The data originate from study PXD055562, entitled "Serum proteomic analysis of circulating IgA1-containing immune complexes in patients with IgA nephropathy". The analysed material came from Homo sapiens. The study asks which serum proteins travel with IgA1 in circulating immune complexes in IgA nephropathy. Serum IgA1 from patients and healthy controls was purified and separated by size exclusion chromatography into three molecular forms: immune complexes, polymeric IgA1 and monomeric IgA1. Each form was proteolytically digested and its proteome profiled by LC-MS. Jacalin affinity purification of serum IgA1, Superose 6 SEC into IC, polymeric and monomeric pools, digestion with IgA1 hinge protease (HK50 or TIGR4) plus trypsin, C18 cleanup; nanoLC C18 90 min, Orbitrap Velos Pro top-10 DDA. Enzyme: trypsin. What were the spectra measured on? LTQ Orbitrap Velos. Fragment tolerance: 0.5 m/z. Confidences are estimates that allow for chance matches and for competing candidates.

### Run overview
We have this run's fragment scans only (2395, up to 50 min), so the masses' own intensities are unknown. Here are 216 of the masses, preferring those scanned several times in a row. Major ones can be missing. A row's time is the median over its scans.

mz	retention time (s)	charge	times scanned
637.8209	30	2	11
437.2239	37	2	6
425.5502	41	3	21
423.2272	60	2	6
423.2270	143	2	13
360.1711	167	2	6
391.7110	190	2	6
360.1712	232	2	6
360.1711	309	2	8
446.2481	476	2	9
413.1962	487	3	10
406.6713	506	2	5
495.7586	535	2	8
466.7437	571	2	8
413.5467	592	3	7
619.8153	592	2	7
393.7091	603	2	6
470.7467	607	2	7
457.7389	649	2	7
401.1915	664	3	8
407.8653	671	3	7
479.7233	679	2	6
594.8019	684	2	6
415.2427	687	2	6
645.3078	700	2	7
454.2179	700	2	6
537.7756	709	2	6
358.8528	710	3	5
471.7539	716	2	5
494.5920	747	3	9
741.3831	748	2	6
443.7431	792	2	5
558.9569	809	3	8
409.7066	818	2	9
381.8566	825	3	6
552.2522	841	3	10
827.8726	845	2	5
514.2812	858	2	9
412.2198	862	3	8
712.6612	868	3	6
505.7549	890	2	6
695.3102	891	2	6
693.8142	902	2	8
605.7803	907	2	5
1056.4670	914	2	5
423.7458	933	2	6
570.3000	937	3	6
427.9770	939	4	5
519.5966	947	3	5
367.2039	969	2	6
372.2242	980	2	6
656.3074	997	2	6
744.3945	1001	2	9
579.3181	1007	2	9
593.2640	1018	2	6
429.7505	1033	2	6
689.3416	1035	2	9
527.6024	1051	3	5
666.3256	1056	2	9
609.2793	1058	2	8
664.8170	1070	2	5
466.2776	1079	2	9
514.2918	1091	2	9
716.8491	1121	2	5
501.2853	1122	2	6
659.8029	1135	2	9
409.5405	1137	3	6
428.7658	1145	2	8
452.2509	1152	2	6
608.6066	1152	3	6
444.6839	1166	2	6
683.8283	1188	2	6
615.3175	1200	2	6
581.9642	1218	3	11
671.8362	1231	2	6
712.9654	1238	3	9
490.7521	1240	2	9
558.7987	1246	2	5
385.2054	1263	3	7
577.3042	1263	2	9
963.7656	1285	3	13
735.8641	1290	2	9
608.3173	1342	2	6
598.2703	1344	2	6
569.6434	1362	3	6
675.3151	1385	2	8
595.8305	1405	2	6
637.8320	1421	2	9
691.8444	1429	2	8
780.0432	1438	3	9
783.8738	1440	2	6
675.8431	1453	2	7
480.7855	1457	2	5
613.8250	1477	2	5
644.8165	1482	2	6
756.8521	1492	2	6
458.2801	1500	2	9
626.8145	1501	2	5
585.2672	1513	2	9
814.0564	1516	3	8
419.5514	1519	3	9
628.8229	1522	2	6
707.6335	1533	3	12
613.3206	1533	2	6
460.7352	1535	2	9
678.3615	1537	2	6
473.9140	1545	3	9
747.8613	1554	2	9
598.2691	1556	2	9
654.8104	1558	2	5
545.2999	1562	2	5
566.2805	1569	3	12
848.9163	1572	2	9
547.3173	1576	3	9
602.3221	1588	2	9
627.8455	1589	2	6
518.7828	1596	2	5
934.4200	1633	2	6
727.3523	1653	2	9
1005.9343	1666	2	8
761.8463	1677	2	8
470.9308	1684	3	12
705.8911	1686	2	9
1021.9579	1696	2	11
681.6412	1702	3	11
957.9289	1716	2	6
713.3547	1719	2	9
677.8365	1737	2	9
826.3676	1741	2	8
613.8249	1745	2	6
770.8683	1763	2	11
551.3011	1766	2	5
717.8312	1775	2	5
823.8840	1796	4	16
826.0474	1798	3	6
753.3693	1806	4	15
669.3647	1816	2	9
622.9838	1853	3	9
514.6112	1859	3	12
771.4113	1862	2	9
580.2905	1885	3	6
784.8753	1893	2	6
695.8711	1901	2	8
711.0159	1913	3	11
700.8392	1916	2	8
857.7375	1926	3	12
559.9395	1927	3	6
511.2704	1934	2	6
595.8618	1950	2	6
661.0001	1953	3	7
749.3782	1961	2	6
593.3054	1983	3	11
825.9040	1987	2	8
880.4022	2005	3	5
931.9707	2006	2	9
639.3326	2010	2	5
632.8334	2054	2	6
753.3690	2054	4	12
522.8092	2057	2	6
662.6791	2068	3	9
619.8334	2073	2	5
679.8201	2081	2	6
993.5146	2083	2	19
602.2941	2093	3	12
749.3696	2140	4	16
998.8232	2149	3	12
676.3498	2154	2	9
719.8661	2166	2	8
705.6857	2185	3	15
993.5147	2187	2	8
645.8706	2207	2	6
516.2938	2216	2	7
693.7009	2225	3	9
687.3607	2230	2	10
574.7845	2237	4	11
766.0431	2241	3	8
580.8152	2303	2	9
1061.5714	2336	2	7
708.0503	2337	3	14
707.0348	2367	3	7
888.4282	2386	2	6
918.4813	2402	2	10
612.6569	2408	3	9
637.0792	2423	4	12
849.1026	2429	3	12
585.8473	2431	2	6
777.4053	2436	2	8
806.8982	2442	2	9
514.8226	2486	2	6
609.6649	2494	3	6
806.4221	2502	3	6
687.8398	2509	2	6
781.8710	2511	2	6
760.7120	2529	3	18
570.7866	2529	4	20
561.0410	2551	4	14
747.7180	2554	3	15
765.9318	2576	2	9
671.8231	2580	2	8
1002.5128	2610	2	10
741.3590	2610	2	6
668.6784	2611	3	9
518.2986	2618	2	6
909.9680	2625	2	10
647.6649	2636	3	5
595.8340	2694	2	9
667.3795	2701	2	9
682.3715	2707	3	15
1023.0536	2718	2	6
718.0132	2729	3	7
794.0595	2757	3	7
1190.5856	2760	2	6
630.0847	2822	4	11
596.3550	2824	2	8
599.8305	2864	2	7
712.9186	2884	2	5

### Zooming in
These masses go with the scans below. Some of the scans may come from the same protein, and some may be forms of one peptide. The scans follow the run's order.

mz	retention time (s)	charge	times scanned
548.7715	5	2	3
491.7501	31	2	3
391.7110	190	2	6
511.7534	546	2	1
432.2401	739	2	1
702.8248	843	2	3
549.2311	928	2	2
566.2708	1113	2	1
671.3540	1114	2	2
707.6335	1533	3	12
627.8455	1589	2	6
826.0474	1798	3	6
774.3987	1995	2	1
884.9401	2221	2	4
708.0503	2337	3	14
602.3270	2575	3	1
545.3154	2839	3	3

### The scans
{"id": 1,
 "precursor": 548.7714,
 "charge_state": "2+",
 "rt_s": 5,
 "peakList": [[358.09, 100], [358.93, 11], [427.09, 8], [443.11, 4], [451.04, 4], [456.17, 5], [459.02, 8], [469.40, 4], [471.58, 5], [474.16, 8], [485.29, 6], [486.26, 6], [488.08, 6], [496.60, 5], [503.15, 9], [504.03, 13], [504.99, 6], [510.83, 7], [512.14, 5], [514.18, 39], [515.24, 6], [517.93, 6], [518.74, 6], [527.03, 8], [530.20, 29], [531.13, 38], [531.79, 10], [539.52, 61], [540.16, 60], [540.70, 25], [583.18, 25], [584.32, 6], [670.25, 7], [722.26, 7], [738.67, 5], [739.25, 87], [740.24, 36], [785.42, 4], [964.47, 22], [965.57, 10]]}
Interpreted peaks: 358.09 (y3 +PQN), 583.18 (y5 +PQ), 670.25 (y6 +S), 427.09 (b4), 514.18 (b5 +S), 739.25 (b7 +PQ), 964.47 (b9 +PQ), 722.26 (b7-NH3), 539.52 (parent-H2O²⁺), 358.93 (y3 M+1), 515.24 (b5 M+1), 584.32 (y5 M+1), 740.24 (b7 M+1), 965.57 (b9 M+1)
Interpretation: VVNNSPQPQN
Confidence in the match: near certain, 98%

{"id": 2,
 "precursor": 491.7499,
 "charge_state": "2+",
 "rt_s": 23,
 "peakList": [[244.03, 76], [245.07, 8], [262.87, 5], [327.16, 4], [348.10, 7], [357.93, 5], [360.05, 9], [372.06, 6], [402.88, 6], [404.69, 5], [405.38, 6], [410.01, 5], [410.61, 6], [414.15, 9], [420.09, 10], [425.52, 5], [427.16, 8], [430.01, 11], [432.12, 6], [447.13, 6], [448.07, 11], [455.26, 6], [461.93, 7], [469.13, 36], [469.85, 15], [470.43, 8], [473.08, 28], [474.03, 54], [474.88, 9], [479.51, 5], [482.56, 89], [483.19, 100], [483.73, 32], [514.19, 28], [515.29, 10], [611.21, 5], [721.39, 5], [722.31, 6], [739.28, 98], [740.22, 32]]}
Against scan 1, the neutral mass is about 114.04 Da lighter. The peaks in common include that scan's b4, b5 and b7. Moved by the same mass: that scan's y3 to 244.03 (y2 here), y5 to 469.13 (y4 here).
Interpreted peaks: 244.03 (y2 +PQ), 372.06 (y3 +Q), 469.13 (y4 +P), 427.16 (b4), 514.19 (b5 +S), 611.21 (b6 +P), 739.28 (b7 +Q), 721.39 (b7-H2O), 722.31 (b7-NH3), 482.56 (parent-H2O²⁺), 515.29 (b5 M+1), 740.22 (b7 M+1)
Interpretation: VVNNSPQPQ
Confidence in the match: very likely, 95%

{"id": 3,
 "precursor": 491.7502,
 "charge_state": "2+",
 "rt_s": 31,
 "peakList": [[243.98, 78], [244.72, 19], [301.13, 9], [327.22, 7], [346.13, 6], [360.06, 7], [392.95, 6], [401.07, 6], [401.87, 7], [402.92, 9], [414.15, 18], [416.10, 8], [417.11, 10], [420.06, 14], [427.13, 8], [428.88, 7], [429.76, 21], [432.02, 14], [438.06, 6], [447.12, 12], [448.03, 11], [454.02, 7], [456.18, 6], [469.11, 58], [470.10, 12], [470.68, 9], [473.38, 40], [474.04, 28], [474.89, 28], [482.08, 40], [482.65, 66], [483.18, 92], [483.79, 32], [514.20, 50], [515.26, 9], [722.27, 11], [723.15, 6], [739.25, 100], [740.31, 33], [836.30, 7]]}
Same precursor as scan 2 and at about the same time. Shared peaks include that scan's b4, b5, b7, y2 and y4.
Interpreted peaks: 243.98 (y2 +PQ), 469.11 (y4 +PQ), 427.13 (b4), 514.20 (b5 +S), 739.25 (b7 +PQ), 836.30 (b8 +P), 722.27 (b7-NH3), 482.65 (parent-H2O²⁺), 470.10 (y4 M+1), 515.26 (b5 M+1), 723.15 (b7-NH3 M+1), 740.31 (b7 M+1)
Interpretation: VVNNSPQPQ
Confidence in the match: very likely, 90%

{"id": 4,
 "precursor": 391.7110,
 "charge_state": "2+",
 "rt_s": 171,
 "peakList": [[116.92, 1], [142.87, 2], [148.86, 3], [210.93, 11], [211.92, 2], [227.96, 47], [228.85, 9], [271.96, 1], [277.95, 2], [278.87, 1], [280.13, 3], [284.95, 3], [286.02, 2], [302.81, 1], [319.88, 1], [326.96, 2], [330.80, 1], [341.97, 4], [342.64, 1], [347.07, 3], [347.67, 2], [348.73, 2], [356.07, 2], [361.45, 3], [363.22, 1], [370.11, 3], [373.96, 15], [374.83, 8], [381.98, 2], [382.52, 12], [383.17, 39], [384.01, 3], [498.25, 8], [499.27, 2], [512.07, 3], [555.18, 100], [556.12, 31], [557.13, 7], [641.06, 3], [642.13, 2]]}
Interpreted peaks: 498.25 (y4), 555.18 (y5 +G), 227.96 (b2 +VQ), 284.95 (b3 +G), 210.93 (b2-NH3), 382.52 (parent-H2O²⁺), 499.27 (y4 M+1), 556.12 (y5 M+1)
Interpretation: VQGPPER
Confidence in the match: very likely, 90%

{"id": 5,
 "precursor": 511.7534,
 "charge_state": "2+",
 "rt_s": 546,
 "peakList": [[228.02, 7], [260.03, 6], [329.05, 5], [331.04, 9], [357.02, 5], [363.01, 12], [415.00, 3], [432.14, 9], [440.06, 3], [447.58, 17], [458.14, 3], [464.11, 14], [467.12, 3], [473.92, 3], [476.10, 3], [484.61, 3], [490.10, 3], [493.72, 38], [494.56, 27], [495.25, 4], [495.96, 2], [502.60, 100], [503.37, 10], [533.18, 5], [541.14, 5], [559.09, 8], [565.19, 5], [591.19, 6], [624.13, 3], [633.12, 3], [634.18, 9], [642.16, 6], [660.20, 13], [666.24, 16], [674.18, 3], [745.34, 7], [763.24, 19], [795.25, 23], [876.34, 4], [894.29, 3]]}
Interpreted peaks: 795.25 (y7), 894.29 (y8 +V), 447.58 (y8²⁺), 228.02 (b2 +QV), 559.09 (b5-H2O), 331.04 (b3 or y3), 502.60 (parent-H2O²⁺)
Interpretation: QVCVFDPSK
Confidence in the match: toss-up, 50%
Next best: DFSNPMALK (long shot, 5%)
The evidence is split between these peptides.

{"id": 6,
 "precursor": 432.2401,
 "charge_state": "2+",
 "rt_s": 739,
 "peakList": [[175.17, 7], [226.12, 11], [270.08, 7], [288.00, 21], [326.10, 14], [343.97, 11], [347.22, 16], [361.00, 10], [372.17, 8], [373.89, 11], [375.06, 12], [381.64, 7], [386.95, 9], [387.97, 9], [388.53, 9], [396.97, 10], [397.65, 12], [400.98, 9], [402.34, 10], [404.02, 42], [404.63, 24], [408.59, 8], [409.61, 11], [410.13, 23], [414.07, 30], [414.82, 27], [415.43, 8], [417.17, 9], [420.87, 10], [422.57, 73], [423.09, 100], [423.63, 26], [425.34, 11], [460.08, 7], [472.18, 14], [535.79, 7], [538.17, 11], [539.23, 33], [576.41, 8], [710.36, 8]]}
Interpreted peaks: 175.17 (y1 +R), 288.00 (y2 +L), 472.18 (y4 +IA), 576.41 (b5), 270.08 (y2-H2O), 375.06 (b3-NH3), 423.09 (parent-H2O²⁺)
Interpretation: NYNIALR
Confidence in the match: toss-up, 50%

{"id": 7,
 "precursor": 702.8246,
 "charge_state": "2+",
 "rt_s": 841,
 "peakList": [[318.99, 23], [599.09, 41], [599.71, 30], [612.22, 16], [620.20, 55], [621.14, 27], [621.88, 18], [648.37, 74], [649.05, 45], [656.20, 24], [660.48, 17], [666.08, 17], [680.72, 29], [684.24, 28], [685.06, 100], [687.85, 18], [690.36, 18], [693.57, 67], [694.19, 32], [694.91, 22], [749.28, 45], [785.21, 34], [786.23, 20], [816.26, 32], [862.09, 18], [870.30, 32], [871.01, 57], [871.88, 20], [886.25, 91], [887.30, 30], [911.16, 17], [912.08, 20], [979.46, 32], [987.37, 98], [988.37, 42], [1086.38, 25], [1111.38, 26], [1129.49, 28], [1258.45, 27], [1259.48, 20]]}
Interpreted peaks: 620.20 (y6), 749.28 (y7 +E), 886.25 (y8 +H), 987.37 (y9 +T), 1086.38 (y10 +V), 318.99 (b3 +SCQ), 656.20 (b6 +VTH), 785.21 (b7 +E), 1129.49 (b11), 1258.45 (b12 +E), 1111.38 (b11-H2O), 693.57 (parent-H2O²⁺), 621.14 (y6 M+1), 786.23 (b7 M+1), 887.30 (y8 M+1), 988.37 (y9 M+1), 1259.48 (b12 M+1)
Interpretation: SCQVTHEGSTVEK
Confidence in the match: near certain, 99%

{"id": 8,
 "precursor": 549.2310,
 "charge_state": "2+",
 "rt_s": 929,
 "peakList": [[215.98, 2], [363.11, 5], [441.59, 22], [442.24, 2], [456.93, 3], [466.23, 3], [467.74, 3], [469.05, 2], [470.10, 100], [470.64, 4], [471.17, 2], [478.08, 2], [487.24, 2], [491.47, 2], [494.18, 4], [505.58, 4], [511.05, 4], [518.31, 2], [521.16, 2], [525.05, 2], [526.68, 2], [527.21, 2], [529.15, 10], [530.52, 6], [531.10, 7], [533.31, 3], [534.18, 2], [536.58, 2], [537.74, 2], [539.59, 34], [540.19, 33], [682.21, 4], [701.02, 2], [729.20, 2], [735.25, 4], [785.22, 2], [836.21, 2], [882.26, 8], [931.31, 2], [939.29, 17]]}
Interpreted peaks: 363.11 (y3 +TSR), 494.18 (y4 +M), 682.21 (y6 +MG), 785.22 (y7 +C), 882.26 (y8 +P), 441.59 (y8²⁺), 939.29 (y9 +G), 470.10 (y9²⁺), 505.58 (y10²⁺ +A), 215.98 (b3 +SAG), 735.25 (b8), 836.21 (b9 +T), 533.31 (y5-H2O), 529.15 (b6-H2O), 540.19 (parent-H2O²⁺)
Interpretation: SAGPCMGMTSR
Confidence in the match: near certain, 99%

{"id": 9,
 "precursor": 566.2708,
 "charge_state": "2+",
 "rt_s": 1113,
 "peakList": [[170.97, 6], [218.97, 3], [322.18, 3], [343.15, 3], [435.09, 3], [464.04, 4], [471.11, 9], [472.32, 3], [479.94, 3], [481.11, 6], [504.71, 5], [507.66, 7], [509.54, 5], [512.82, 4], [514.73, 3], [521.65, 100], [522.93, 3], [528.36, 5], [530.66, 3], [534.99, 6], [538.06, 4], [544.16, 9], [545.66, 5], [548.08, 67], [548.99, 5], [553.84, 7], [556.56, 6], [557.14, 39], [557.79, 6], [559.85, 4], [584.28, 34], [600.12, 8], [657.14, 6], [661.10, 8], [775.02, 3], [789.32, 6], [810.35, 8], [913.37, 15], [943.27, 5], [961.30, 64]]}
Interpreted peaks: 218.97 (y2 +EA), 548.08 (y5 +PEC), 661.10 (y6 +L), 789.32 (y7 +K), 961.30 (y9 +GD), 481.11 (y9²⁺), 530.66 (y10²⁺ +V), 170.97 (b2 +AV), 343.15 (b4 +GD), 471.11 (b5 +K), 584.28 (b6 +L), 810.35 (b8 +PE), 913.37 (b9 +C), 943.27 (y9-H2O), 521.65 (b10²⁺ or y10-H2O²⁺), 557.14 (parent-H2O²⁺), 548.99 (y5 M+1)
Interpretation: AVGDKLPECEA
Confidence in the match: near certain, 99%

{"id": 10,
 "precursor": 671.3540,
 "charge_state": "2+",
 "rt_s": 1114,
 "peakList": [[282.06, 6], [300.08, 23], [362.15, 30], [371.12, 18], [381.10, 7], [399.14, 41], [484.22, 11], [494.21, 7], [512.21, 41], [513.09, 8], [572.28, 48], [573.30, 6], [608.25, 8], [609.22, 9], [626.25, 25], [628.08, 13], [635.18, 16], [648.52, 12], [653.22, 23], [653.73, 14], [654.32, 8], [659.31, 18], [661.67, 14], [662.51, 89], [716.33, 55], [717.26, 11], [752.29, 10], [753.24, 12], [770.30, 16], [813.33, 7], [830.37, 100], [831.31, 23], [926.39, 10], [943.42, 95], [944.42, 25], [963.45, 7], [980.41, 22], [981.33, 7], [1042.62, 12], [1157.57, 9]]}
Interpreted peaks: 362.15 (y3 +SQK), 572.28 (y5 +PI), 659.31 (y6 +S), 716.33 (y7 +G), 830.37 (y8 +N), 943.42 (y9 +I), 1042.62 (y10 +V), 1157.57 (y11 +D), 628.08 (y12²⁺ +P), 300.08 (b3 +SPD), 399.14 (b4 +V), 512.21 (b5 +I), 626.25 (b6 +N), 770.30 (b8 +GS), 980.41 (b10 +PI), 813.33 (y8-NH3), 926.39 (y9-NH3), 282.06 (b3-H2O), 381.10 (b4-H2O), 494.21 (b5-H2O), 608.25 (b6-H2O), 609.22 (b6-NH3), 752.29 (b8-H2O), 753.24 (b8-NH3), 963.45 (b10-NH3), 371.12 (a4), 484.22 (a5), 662.51 (parent-H2O²⁺), 513.09 (b5 M+1), 573.30 (y5 M+1), 717.26 (y7 M+1), 831.31 (y8 M+1), 944.42 (y9 M+1), 981.33 (b10 M+1)
Interpretation: SPDVINGSPISQK
Confidence in the match: near certain, 99%

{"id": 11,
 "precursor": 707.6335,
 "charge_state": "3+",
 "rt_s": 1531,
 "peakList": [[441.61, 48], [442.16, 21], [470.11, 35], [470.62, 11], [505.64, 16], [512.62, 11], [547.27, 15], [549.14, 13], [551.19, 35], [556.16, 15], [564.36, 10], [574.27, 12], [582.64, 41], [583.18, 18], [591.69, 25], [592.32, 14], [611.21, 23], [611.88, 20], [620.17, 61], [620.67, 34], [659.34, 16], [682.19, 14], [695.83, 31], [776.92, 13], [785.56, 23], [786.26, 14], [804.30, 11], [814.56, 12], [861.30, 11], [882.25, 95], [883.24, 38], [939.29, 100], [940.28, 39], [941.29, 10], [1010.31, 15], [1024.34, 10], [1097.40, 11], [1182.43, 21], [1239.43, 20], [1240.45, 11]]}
Against scan 8, the neutral mass is about 1023.43 Da heavier. Recurring here: that scan's y6, y8, y8²⁺, y9, y9²⁺ and y10²⁺. Shifted by that mass: that scan's b3 to 1239.43 (b12 here).
Interpreted peaks: 551.19 (y5), 682.19 (y6 +M), 882.25 (y8 +PC), 441.61 (y8²⁺), 939.29 (y9 +G), 470.11 (y9²⁺), 1010.31 (y10 +A), 505.64 (y10²⁺), 1097.40 (y11 +S), 549.14 (y11²⁺), 659.34 (y13²⁺ +GY), 804.30 (b7), 861.30 (b8 +G), 1024.34 (b9 +Y), 512.62 (b9²⁺), 556.16 (b10²⁺ +S), 1182.43 (b11 +A), 591.69 (b11²⁺), 1239.43 (b12 +G), 620.17 (b12²⁺), 814.56 (b16²⁺), 442.16 (b4-H2O), 547.27 (b10-H2O²⁺), 582.64 (b11-H2O²⁺), 611.21 (b12-H2O²⁺), 776.92 (b15-H2O²⁺), 786.26 (b7-H2O or b15²⁺), 883.24 (y8 M+1), 940.28 (y9 M+1), 1240.45 (b12 M+1)
Interpretation: KEDSCQLGYSAGPCMGMTSR
Confidence in the match: near certain, 99%

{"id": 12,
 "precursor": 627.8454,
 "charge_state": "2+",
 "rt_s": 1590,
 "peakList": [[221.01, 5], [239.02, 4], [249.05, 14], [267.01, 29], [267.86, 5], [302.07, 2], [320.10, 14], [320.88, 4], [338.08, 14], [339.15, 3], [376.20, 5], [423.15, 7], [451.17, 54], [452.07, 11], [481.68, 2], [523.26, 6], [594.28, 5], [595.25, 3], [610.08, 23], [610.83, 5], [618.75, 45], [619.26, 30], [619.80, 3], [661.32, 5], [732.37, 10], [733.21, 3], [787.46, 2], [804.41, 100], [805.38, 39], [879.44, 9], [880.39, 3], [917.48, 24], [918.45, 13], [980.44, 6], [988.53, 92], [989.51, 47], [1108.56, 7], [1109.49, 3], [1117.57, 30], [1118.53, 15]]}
Interpreted peaks: no ion series assigned
Interpretation: no reliable match

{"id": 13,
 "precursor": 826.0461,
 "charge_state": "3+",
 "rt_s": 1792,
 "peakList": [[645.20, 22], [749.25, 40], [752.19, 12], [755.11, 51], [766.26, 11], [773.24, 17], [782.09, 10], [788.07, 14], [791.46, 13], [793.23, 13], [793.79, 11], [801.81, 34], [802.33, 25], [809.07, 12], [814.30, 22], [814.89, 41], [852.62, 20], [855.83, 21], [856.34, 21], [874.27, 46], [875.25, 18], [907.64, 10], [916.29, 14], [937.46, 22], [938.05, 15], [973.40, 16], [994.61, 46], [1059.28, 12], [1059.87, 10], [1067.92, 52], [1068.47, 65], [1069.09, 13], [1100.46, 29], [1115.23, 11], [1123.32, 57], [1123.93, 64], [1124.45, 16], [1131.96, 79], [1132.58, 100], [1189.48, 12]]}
Interpreted peaks: 645.20 (y5), 773.24 (y6 +Q), 874.27 (y7 +T), 973.40 (y8 +V), 1189.48 (y10 +TD), 855.83 (y15²⁺), 937.46 (y16²⁺ +Y), 994.61 (y17²⁺ +N), 1068.47 (y18²⁺ +F), 1131.96 (y19²⁺ +Q), 766.26 (b6), 752.19 (b13²⁺), 801.81 (b14²⁺ +V), 852.62 (b15²⁺ +T), 916.29 (b16²⁺ +Q), 755.11 (y19³⁺ or y6-H2O), 875.25 (y7 M+1)
Interpretation: NVQFNYPHTSVTDVTQNNFHN
Confidence in the match: near certain, 99%

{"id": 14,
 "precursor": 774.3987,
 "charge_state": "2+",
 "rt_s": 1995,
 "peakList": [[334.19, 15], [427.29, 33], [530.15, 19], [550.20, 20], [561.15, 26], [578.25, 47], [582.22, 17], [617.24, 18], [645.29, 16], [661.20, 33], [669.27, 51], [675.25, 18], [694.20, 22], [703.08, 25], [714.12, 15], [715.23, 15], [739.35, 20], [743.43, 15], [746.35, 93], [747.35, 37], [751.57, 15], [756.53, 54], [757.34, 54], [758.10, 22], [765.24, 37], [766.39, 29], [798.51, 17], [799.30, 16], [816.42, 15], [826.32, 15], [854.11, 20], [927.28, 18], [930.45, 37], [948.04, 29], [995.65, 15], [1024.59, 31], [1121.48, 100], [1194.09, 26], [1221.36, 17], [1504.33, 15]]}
Interpreted peaks: 694.20 (y6), 1024.59 (y9 +SKD), 1121.48 (y10 +P), 561.15 (y10²⁺), 669.27 (y12²⁺ +CL), 427.29 (b4), 739.35 (b7 +PSK), 826.32 (a8), 765.24 (parent-H2O²⁺)
Interpretation: PICLPSKDYAEVGR
Confidence in the match: likely, 80%

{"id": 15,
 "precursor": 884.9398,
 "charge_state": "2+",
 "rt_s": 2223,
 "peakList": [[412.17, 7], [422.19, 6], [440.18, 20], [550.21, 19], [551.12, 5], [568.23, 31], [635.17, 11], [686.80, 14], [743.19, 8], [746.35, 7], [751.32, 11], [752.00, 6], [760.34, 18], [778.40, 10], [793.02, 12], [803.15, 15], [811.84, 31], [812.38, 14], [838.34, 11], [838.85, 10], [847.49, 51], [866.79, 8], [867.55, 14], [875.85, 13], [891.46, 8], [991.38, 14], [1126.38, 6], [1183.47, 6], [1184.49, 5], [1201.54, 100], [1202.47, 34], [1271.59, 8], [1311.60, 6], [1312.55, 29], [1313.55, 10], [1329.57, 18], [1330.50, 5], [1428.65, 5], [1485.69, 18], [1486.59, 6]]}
Interpreted peaks: 635.17 (y6), 991.38 (y9 +LNE), 1201.54 (y11 +PI), 1329.57 (y12 +Q), 1428.65 (y13 +V), 1485.69 (y14 +G), 743.19 (y14²⁺), 793.02 (y15²⁺ +V), 440.18 (b5), 568.23 (b6 +Q), 778.40 (b8 +PI), 891.46 (b9 +L), 1271.59 (b12 +NEH), 686.80 (b13²⁺ +T), 811.84 (b15²⁺ +FC), 847.49 (b16²⁺ +A), 746.35 (y7-H2O), 1183.47 (y11-H2O), 1311.60 (y12-H2O), 1312.55 (y12-NH3), 422.19 (b5-H2O), 550.21 (b6-H2O), 760.34 (b8-H2O), 412.17 (a5), 875.85 (parent-H2O²⁺), 1202.47 (y11 M+1), 1313.55 (y12-NH3 M+1), 1330.50 (y12 M+1), 1486.59 (y14 M+1)
Interpretation: SPVGVQPILNEHTFCAG
Confidence in the match: near certain, 99%

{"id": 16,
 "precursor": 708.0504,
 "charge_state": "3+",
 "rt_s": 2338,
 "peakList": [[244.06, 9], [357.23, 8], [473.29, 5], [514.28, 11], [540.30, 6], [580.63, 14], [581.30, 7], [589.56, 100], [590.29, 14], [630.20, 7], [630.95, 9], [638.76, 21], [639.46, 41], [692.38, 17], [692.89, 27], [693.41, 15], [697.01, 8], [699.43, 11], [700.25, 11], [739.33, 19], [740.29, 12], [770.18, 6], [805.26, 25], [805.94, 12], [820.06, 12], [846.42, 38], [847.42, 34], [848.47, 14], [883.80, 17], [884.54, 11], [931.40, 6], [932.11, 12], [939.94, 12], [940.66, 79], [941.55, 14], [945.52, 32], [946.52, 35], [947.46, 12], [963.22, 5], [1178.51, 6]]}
Interpreted peaks: 244.06 (y2 +PK), 357.23 (y3 +I), 699.43 (y6 +DVQ), 846.42 (y7 +F), 945.52 (y8 +V), 473.29 (y8²⁺), 692.38 (y12²⁺), 805.26 (y14²⁺ +PQ), 514.28 (b5), 739.33 (b7 +PQ), 589.56 (b11²⁺), 638.76 (b12²⁺ +V), 770.18 (b14²⁺ +FD), 883.80 (b16²⁺ +VQ), 939.94 (b17²⁺ +I), 946.52 (b9-H2O), 947.46 (b9-H2O M+1)
Interpretation: VVNNSPQPQNVVFDVQIPK
Confidence in the match: very likely, 90%

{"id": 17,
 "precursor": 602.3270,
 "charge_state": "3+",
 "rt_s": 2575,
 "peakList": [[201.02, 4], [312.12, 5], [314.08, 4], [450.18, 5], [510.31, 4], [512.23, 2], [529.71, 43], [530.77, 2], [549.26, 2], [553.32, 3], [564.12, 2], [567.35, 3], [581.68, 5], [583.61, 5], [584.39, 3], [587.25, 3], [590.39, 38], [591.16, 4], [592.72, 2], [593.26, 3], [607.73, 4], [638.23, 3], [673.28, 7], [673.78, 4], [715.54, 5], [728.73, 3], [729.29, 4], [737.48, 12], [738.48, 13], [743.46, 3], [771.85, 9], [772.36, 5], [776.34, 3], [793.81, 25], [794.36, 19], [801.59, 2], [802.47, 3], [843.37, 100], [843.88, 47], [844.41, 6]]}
Interpreted peaks: 201.02 (b2 +SI), 314.08 (b3 +L), 738.48 (b13²⁺), 843.37 (b15²⁺ +PL), 737.48 (y13-H2O²⁺), 793.81 (y14-H2O²⁺)
Interpretation: SILQMSLDHHIVTPLT
Confidence in the match: toss-up, 40%

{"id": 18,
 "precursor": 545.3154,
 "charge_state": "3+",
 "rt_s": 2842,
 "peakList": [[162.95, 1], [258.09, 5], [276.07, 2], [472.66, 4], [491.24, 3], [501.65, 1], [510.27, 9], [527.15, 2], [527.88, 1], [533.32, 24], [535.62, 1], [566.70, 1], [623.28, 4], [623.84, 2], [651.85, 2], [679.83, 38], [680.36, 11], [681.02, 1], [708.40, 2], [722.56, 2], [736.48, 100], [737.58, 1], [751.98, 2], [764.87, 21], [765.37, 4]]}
Interpreted peaks: 623.28 (b11²⁺), 679.83 (b12²⁺ +L), 736.48 (b13²⁺ +L), 764.87 (b14²⁺ +G), 510.27 (b14³⁺), 258.09 (y3-H2O), 472.66 (y13-H2O³⁺), 751.98 (y14-H2O²⁺)
Interpretation: LSLHRPALEDLLLGS
Confidence in the match: very likely, 90%

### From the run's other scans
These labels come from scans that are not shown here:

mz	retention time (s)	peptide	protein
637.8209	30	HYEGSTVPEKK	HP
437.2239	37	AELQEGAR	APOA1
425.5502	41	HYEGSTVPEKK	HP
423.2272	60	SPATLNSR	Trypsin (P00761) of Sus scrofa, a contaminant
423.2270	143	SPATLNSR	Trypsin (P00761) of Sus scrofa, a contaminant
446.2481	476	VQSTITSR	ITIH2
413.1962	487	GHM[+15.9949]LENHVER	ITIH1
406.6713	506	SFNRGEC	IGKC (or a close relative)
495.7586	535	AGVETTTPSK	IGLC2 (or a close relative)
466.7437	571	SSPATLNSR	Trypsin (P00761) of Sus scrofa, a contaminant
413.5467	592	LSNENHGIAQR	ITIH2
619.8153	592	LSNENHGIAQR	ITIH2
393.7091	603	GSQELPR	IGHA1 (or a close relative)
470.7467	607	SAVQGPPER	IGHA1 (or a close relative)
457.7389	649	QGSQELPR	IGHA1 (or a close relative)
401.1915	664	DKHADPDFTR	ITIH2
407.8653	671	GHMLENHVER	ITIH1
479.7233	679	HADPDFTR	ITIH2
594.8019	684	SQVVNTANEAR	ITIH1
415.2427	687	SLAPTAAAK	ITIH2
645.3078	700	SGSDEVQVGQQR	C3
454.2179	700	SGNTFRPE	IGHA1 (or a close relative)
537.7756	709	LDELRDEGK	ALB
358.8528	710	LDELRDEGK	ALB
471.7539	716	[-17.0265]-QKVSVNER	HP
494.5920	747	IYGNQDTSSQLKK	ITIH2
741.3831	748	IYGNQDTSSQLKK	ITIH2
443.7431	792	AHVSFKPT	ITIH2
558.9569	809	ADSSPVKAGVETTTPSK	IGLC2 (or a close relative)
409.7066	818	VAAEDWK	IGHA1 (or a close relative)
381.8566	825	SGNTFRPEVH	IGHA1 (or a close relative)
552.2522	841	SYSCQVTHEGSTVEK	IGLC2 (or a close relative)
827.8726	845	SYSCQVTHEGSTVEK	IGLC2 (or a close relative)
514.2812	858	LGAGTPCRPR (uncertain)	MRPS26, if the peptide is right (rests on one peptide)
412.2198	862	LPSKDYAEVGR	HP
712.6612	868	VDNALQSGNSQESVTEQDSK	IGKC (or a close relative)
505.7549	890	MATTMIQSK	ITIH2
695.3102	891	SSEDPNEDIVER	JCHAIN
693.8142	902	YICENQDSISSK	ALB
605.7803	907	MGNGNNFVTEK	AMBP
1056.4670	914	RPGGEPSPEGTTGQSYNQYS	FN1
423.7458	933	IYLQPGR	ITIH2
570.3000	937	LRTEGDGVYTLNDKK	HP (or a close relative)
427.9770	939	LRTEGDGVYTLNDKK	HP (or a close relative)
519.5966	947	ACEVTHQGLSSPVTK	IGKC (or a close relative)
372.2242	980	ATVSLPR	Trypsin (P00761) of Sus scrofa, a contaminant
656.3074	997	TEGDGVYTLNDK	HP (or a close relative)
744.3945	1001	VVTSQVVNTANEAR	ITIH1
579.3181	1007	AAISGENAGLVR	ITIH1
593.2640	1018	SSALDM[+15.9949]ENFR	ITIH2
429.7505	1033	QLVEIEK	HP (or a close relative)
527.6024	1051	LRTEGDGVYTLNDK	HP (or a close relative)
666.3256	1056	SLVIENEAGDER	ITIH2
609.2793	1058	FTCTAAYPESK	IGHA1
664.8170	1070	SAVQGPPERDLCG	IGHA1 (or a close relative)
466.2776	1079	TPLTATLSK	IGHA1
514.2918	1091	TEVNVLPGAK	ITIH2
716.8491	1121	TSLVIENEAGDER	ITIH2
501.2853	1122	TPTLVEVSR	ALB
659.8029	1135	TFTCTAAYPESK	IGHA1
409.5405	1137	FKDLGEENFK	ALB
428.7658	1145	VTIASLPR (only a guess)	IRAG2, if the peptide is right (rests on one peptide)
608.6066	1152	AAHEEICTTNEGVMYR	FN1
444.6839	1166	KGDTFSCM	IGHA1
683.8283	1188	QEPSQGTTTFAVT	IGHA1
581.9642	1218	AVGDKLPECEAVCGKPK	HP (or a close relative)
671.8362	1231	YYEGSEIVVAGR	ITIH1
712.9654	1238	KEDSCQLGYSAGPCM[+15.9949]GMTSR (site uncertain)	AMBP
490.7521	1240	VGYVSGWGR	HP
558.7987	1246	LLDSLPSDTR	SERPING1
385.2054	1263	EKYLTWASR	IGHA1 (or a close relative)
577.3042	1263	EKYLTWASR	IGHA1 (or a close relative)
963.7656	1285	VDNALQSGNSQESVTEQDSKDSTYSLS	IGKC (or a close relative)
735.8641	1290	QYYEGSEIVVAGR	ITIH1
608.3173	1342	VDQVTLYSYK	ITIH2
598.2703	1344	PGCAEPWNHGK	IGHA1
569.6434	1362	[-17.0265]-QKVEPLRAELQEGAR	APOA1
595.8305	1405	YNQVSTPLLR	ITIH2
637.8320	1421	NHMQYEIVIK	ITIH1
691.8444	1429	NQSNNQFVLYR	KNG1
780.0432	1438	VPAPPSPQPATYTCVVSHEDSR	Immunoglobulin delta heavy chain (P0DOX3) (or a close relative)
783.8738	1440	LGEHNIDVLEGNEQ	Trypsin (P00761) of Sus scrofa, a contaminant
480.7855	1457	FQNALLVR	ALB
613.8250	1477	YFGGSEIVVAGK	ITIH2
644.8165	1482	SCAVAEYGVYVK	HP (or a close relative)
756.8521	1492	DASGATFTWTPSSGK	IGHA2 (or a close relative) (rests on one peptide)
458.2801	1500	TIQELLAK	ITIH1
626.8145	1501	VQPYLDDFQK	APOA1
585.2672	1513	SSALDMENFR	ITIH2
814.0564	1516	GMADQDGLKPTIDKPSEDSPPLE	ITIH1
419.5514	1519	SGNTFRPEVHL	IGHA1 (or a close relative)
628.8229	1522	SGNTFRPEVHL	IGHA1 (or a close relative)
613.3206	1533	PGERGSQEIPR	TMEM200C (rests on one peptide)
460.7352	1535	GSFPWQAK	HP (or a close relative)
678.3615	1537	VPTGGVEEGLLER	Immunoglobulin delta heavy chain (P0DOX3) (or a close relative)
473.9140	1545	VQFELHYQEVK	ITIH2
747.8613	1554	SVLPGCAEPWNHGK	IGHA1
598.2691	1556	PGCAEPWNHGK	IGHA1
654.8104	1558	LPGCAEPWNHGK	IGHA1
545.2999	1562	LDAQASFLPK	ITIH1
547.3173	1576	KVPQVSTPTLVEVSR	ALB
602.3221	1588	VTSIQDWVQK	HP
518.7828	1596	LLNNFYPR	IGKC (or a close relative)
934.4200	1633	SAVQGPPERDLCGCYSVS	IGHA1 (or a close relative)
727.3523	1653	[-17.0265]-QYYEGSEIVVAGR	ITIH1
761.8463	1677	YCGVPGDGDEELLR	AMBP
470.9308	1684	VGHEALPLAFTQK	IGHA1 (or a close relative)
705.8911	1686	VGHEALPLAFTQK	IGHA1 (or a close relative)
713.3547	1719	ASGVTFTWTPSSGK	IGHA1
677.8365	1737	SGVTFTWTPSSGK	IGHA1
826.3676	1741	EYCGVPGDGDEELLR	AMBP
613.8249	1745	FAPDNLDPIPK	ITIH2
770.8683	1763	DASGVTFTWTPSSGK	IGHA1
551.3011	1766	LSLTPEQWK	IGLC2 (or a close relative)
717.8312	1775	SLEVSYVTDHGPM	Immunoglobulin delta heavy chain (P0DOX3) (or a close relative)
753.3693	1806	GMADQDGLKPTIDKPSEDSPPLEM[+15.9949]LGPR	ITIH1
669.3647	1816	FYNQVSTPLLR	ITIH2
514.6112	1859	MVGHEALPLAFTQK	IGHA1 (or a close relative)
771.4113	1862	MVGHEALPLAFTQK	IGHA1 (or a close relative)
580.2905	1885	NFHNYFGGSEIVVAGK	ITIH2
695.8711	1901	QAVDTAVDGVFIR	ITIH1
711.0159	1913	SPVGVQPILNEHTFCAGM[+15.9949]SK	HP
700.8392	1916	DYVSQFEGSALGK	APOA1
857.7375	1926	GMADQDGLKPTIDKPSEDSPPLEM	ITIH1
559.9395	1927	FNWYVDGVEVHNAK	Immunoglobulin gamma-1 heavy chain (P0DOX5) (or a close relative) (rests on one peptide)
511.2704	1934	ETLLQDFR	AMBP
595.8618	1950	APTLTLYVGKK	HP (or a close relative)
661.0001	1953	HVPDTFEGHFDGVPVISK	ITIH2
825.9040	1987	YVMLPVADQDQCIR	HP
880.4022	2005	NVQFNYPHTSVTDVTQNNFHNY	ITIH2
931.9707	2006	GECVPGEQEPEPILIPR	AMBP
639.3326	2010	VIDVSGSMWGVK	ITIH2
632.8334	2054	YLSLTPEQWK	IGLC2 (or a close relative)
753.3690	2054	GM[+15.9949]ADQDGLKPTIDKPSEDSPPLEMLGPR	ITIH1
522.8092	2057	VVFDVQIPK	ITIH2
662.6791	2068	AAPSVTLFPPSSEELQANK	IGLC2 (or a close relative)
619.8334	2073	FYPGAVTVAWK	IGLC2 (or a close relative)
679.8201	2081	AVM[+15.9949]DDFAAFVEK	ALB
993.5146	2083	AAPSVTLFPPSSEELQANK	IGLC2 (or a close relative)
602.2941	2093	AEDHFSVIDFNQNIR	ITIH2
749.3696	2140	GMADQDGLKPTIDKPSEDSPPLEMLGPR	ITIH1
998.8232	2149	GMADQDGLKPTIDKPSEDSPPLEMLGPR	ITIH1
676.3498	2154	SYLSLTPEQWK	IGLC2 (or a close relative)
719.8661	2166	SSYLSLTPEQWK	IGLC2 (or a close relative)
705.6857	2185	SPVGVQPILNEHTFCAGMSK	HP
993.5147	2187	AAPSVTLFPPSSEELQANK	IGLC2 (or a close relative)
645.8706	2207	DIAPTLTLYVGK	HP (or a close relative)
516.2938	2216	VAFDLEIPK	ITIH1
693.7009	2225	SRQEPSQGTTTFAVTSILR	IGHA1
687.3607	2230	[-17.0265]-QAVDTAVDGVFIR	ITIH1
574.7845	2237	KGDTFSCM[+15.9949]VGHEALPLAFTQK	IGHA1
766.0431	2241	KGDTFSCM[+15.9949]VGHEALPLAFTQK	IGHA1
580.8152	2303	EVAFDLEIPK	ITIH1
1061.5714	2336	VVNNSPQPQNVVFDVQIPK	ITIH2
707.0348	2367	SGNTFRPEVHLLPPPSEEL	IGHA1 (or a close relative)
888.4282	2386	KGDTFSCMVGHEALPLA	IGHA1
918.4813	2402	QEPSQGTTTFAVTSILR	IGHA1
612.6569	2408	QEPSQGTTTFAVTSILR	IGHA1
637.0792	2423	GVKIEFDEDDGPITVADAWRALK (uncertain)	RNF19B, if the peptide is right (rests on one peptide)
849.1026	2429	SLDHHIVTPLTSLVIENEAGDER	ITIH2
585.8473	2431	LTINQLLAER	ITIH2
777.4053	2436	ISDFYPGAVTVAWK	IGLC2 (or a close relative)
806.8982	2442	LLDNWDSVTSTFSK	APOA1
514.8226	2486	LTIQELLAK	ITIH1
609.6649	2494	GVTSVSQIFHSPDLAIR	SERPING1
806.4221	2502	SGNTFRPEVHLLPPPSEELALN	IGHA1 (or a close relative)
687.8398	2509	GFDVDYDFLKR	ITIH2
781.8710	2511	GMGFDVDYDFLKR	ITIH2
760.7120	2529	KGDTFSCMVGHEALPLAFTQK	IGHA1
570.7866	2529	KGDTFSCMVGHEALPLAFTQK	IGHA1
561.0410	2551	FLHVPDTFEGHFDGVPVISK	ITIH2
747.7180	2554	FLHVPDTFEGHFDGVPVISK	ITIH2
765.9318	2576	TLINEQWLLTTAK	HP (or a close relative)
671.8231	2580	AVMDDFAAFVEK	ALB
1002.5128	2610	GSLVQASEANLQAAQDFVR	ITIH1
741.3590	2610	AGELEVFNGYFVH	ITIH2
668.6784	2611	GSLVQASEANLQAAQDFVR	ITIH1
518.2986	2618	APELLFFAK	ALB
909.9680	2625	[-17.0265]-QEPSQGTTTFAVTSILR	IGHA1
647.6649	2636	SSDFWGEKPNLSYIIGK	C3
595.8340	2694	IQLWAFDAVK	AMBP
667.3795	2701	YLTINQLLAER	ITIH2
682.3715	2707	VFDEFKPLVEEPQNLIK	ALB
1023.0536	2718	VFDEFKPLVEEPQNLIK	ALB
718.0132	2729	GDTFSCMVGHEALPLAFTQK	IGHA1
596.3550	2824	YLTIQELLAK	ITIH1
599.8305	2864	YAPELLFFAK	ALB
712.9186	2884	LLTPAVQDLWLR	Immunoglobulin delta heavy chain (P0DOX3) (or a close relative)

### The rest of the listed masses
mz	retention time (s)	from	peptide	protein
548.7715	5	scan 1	VVNNSPQPQN	ITIH2
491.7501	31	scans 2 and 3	VVNNSPQPQ	ITIH2
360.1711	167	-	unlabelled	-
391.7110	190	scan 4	VQGPPER	IGHA1 (or a close relative)
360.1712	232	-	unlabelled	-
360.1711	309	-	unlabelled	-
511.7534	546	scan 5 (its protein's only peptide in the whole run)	QVCVFDPSK (uncertain)	KLHL15, if the peptide is right (rests on one peptide)
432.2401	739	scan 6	NYNIALR (only a guess)	CFH (or a close relative), if the peptide is right
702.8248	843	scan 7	SCQVTHEGSTVEK	IGLC2 (or a close relative)
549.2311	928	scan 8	SAGPCMGMTSR	AMBP
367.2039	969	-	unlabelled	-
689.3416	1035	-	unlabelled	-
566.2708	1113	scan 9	AVGDKLPECEA	HP (or a close relative)
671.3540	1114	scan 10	SPDVINGSPISQK	CFH
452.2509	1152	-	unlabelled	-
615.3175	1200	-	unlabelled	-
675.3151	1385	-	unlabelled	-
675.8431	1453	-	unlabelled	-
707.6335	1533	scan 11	KEDSCQLGYSAGPCMGMTSR	AMBP
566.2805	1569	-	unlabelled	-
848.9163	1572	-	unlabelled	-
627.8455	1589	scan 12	unlabelled	-
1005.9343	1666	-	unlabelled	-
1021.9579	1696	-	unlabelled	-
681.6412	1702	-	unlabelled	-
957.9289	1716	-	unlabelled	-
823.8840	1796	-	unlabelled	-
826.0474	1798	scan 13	NVQFNYPHTSVTDVTQNNFHN	ITIH2
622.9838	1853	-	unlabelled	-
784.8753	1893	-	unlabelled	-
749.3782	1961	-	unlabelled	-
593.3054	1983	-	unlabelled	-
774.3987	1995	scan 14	PICLPSKDYAEVGR (uncertain)	HP, if the peptide is right
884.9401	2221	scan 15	SPVGVQPILNEHTFCAG	HP
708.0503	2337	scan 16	VVNNSPQPQNVVFDVQIPK	ITIH2
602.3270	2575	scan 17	SILQMSLDHHIVTPLT (only a guess)	ITIH2, if the peptide is right
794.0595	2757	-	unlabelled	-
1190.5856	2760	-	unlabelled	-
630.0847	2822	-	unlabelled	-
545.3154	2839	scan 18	LSLHRPALEDLLLGS	IGHA1 (or a close relative)

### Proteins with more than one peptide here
- Scans 1, 2, 3, 13 and 16: 4 peptides of Inter-alpha-trypsin inhibitor heavy chain H2 (ITIH2, P19823). These scans cover residues 94-112 and 500-520 of its 946 residues. Scan 17 may belong here too.
- Scans 4 and 18: 2 peptides of Immunoglobulin heavy constant alpha 1 (IGHA1, P01876). These scans cover residues 127-141 and 171-177 of its 398 residues. Each could also come from a close relative.
- Scans 8 and 11: 2 peptides of Protein AMBP (AMBP, P02760). These scans cover residues 227-246 of its 352 residues.
- Scans 9 and 15: 2 peptides of Haptoglobin (HP, P00738). These scans cover residues 78-88 and 326-342 of its 406 residues. 1 of the peptides could also come from a close relative. Scan 14 may belong here too.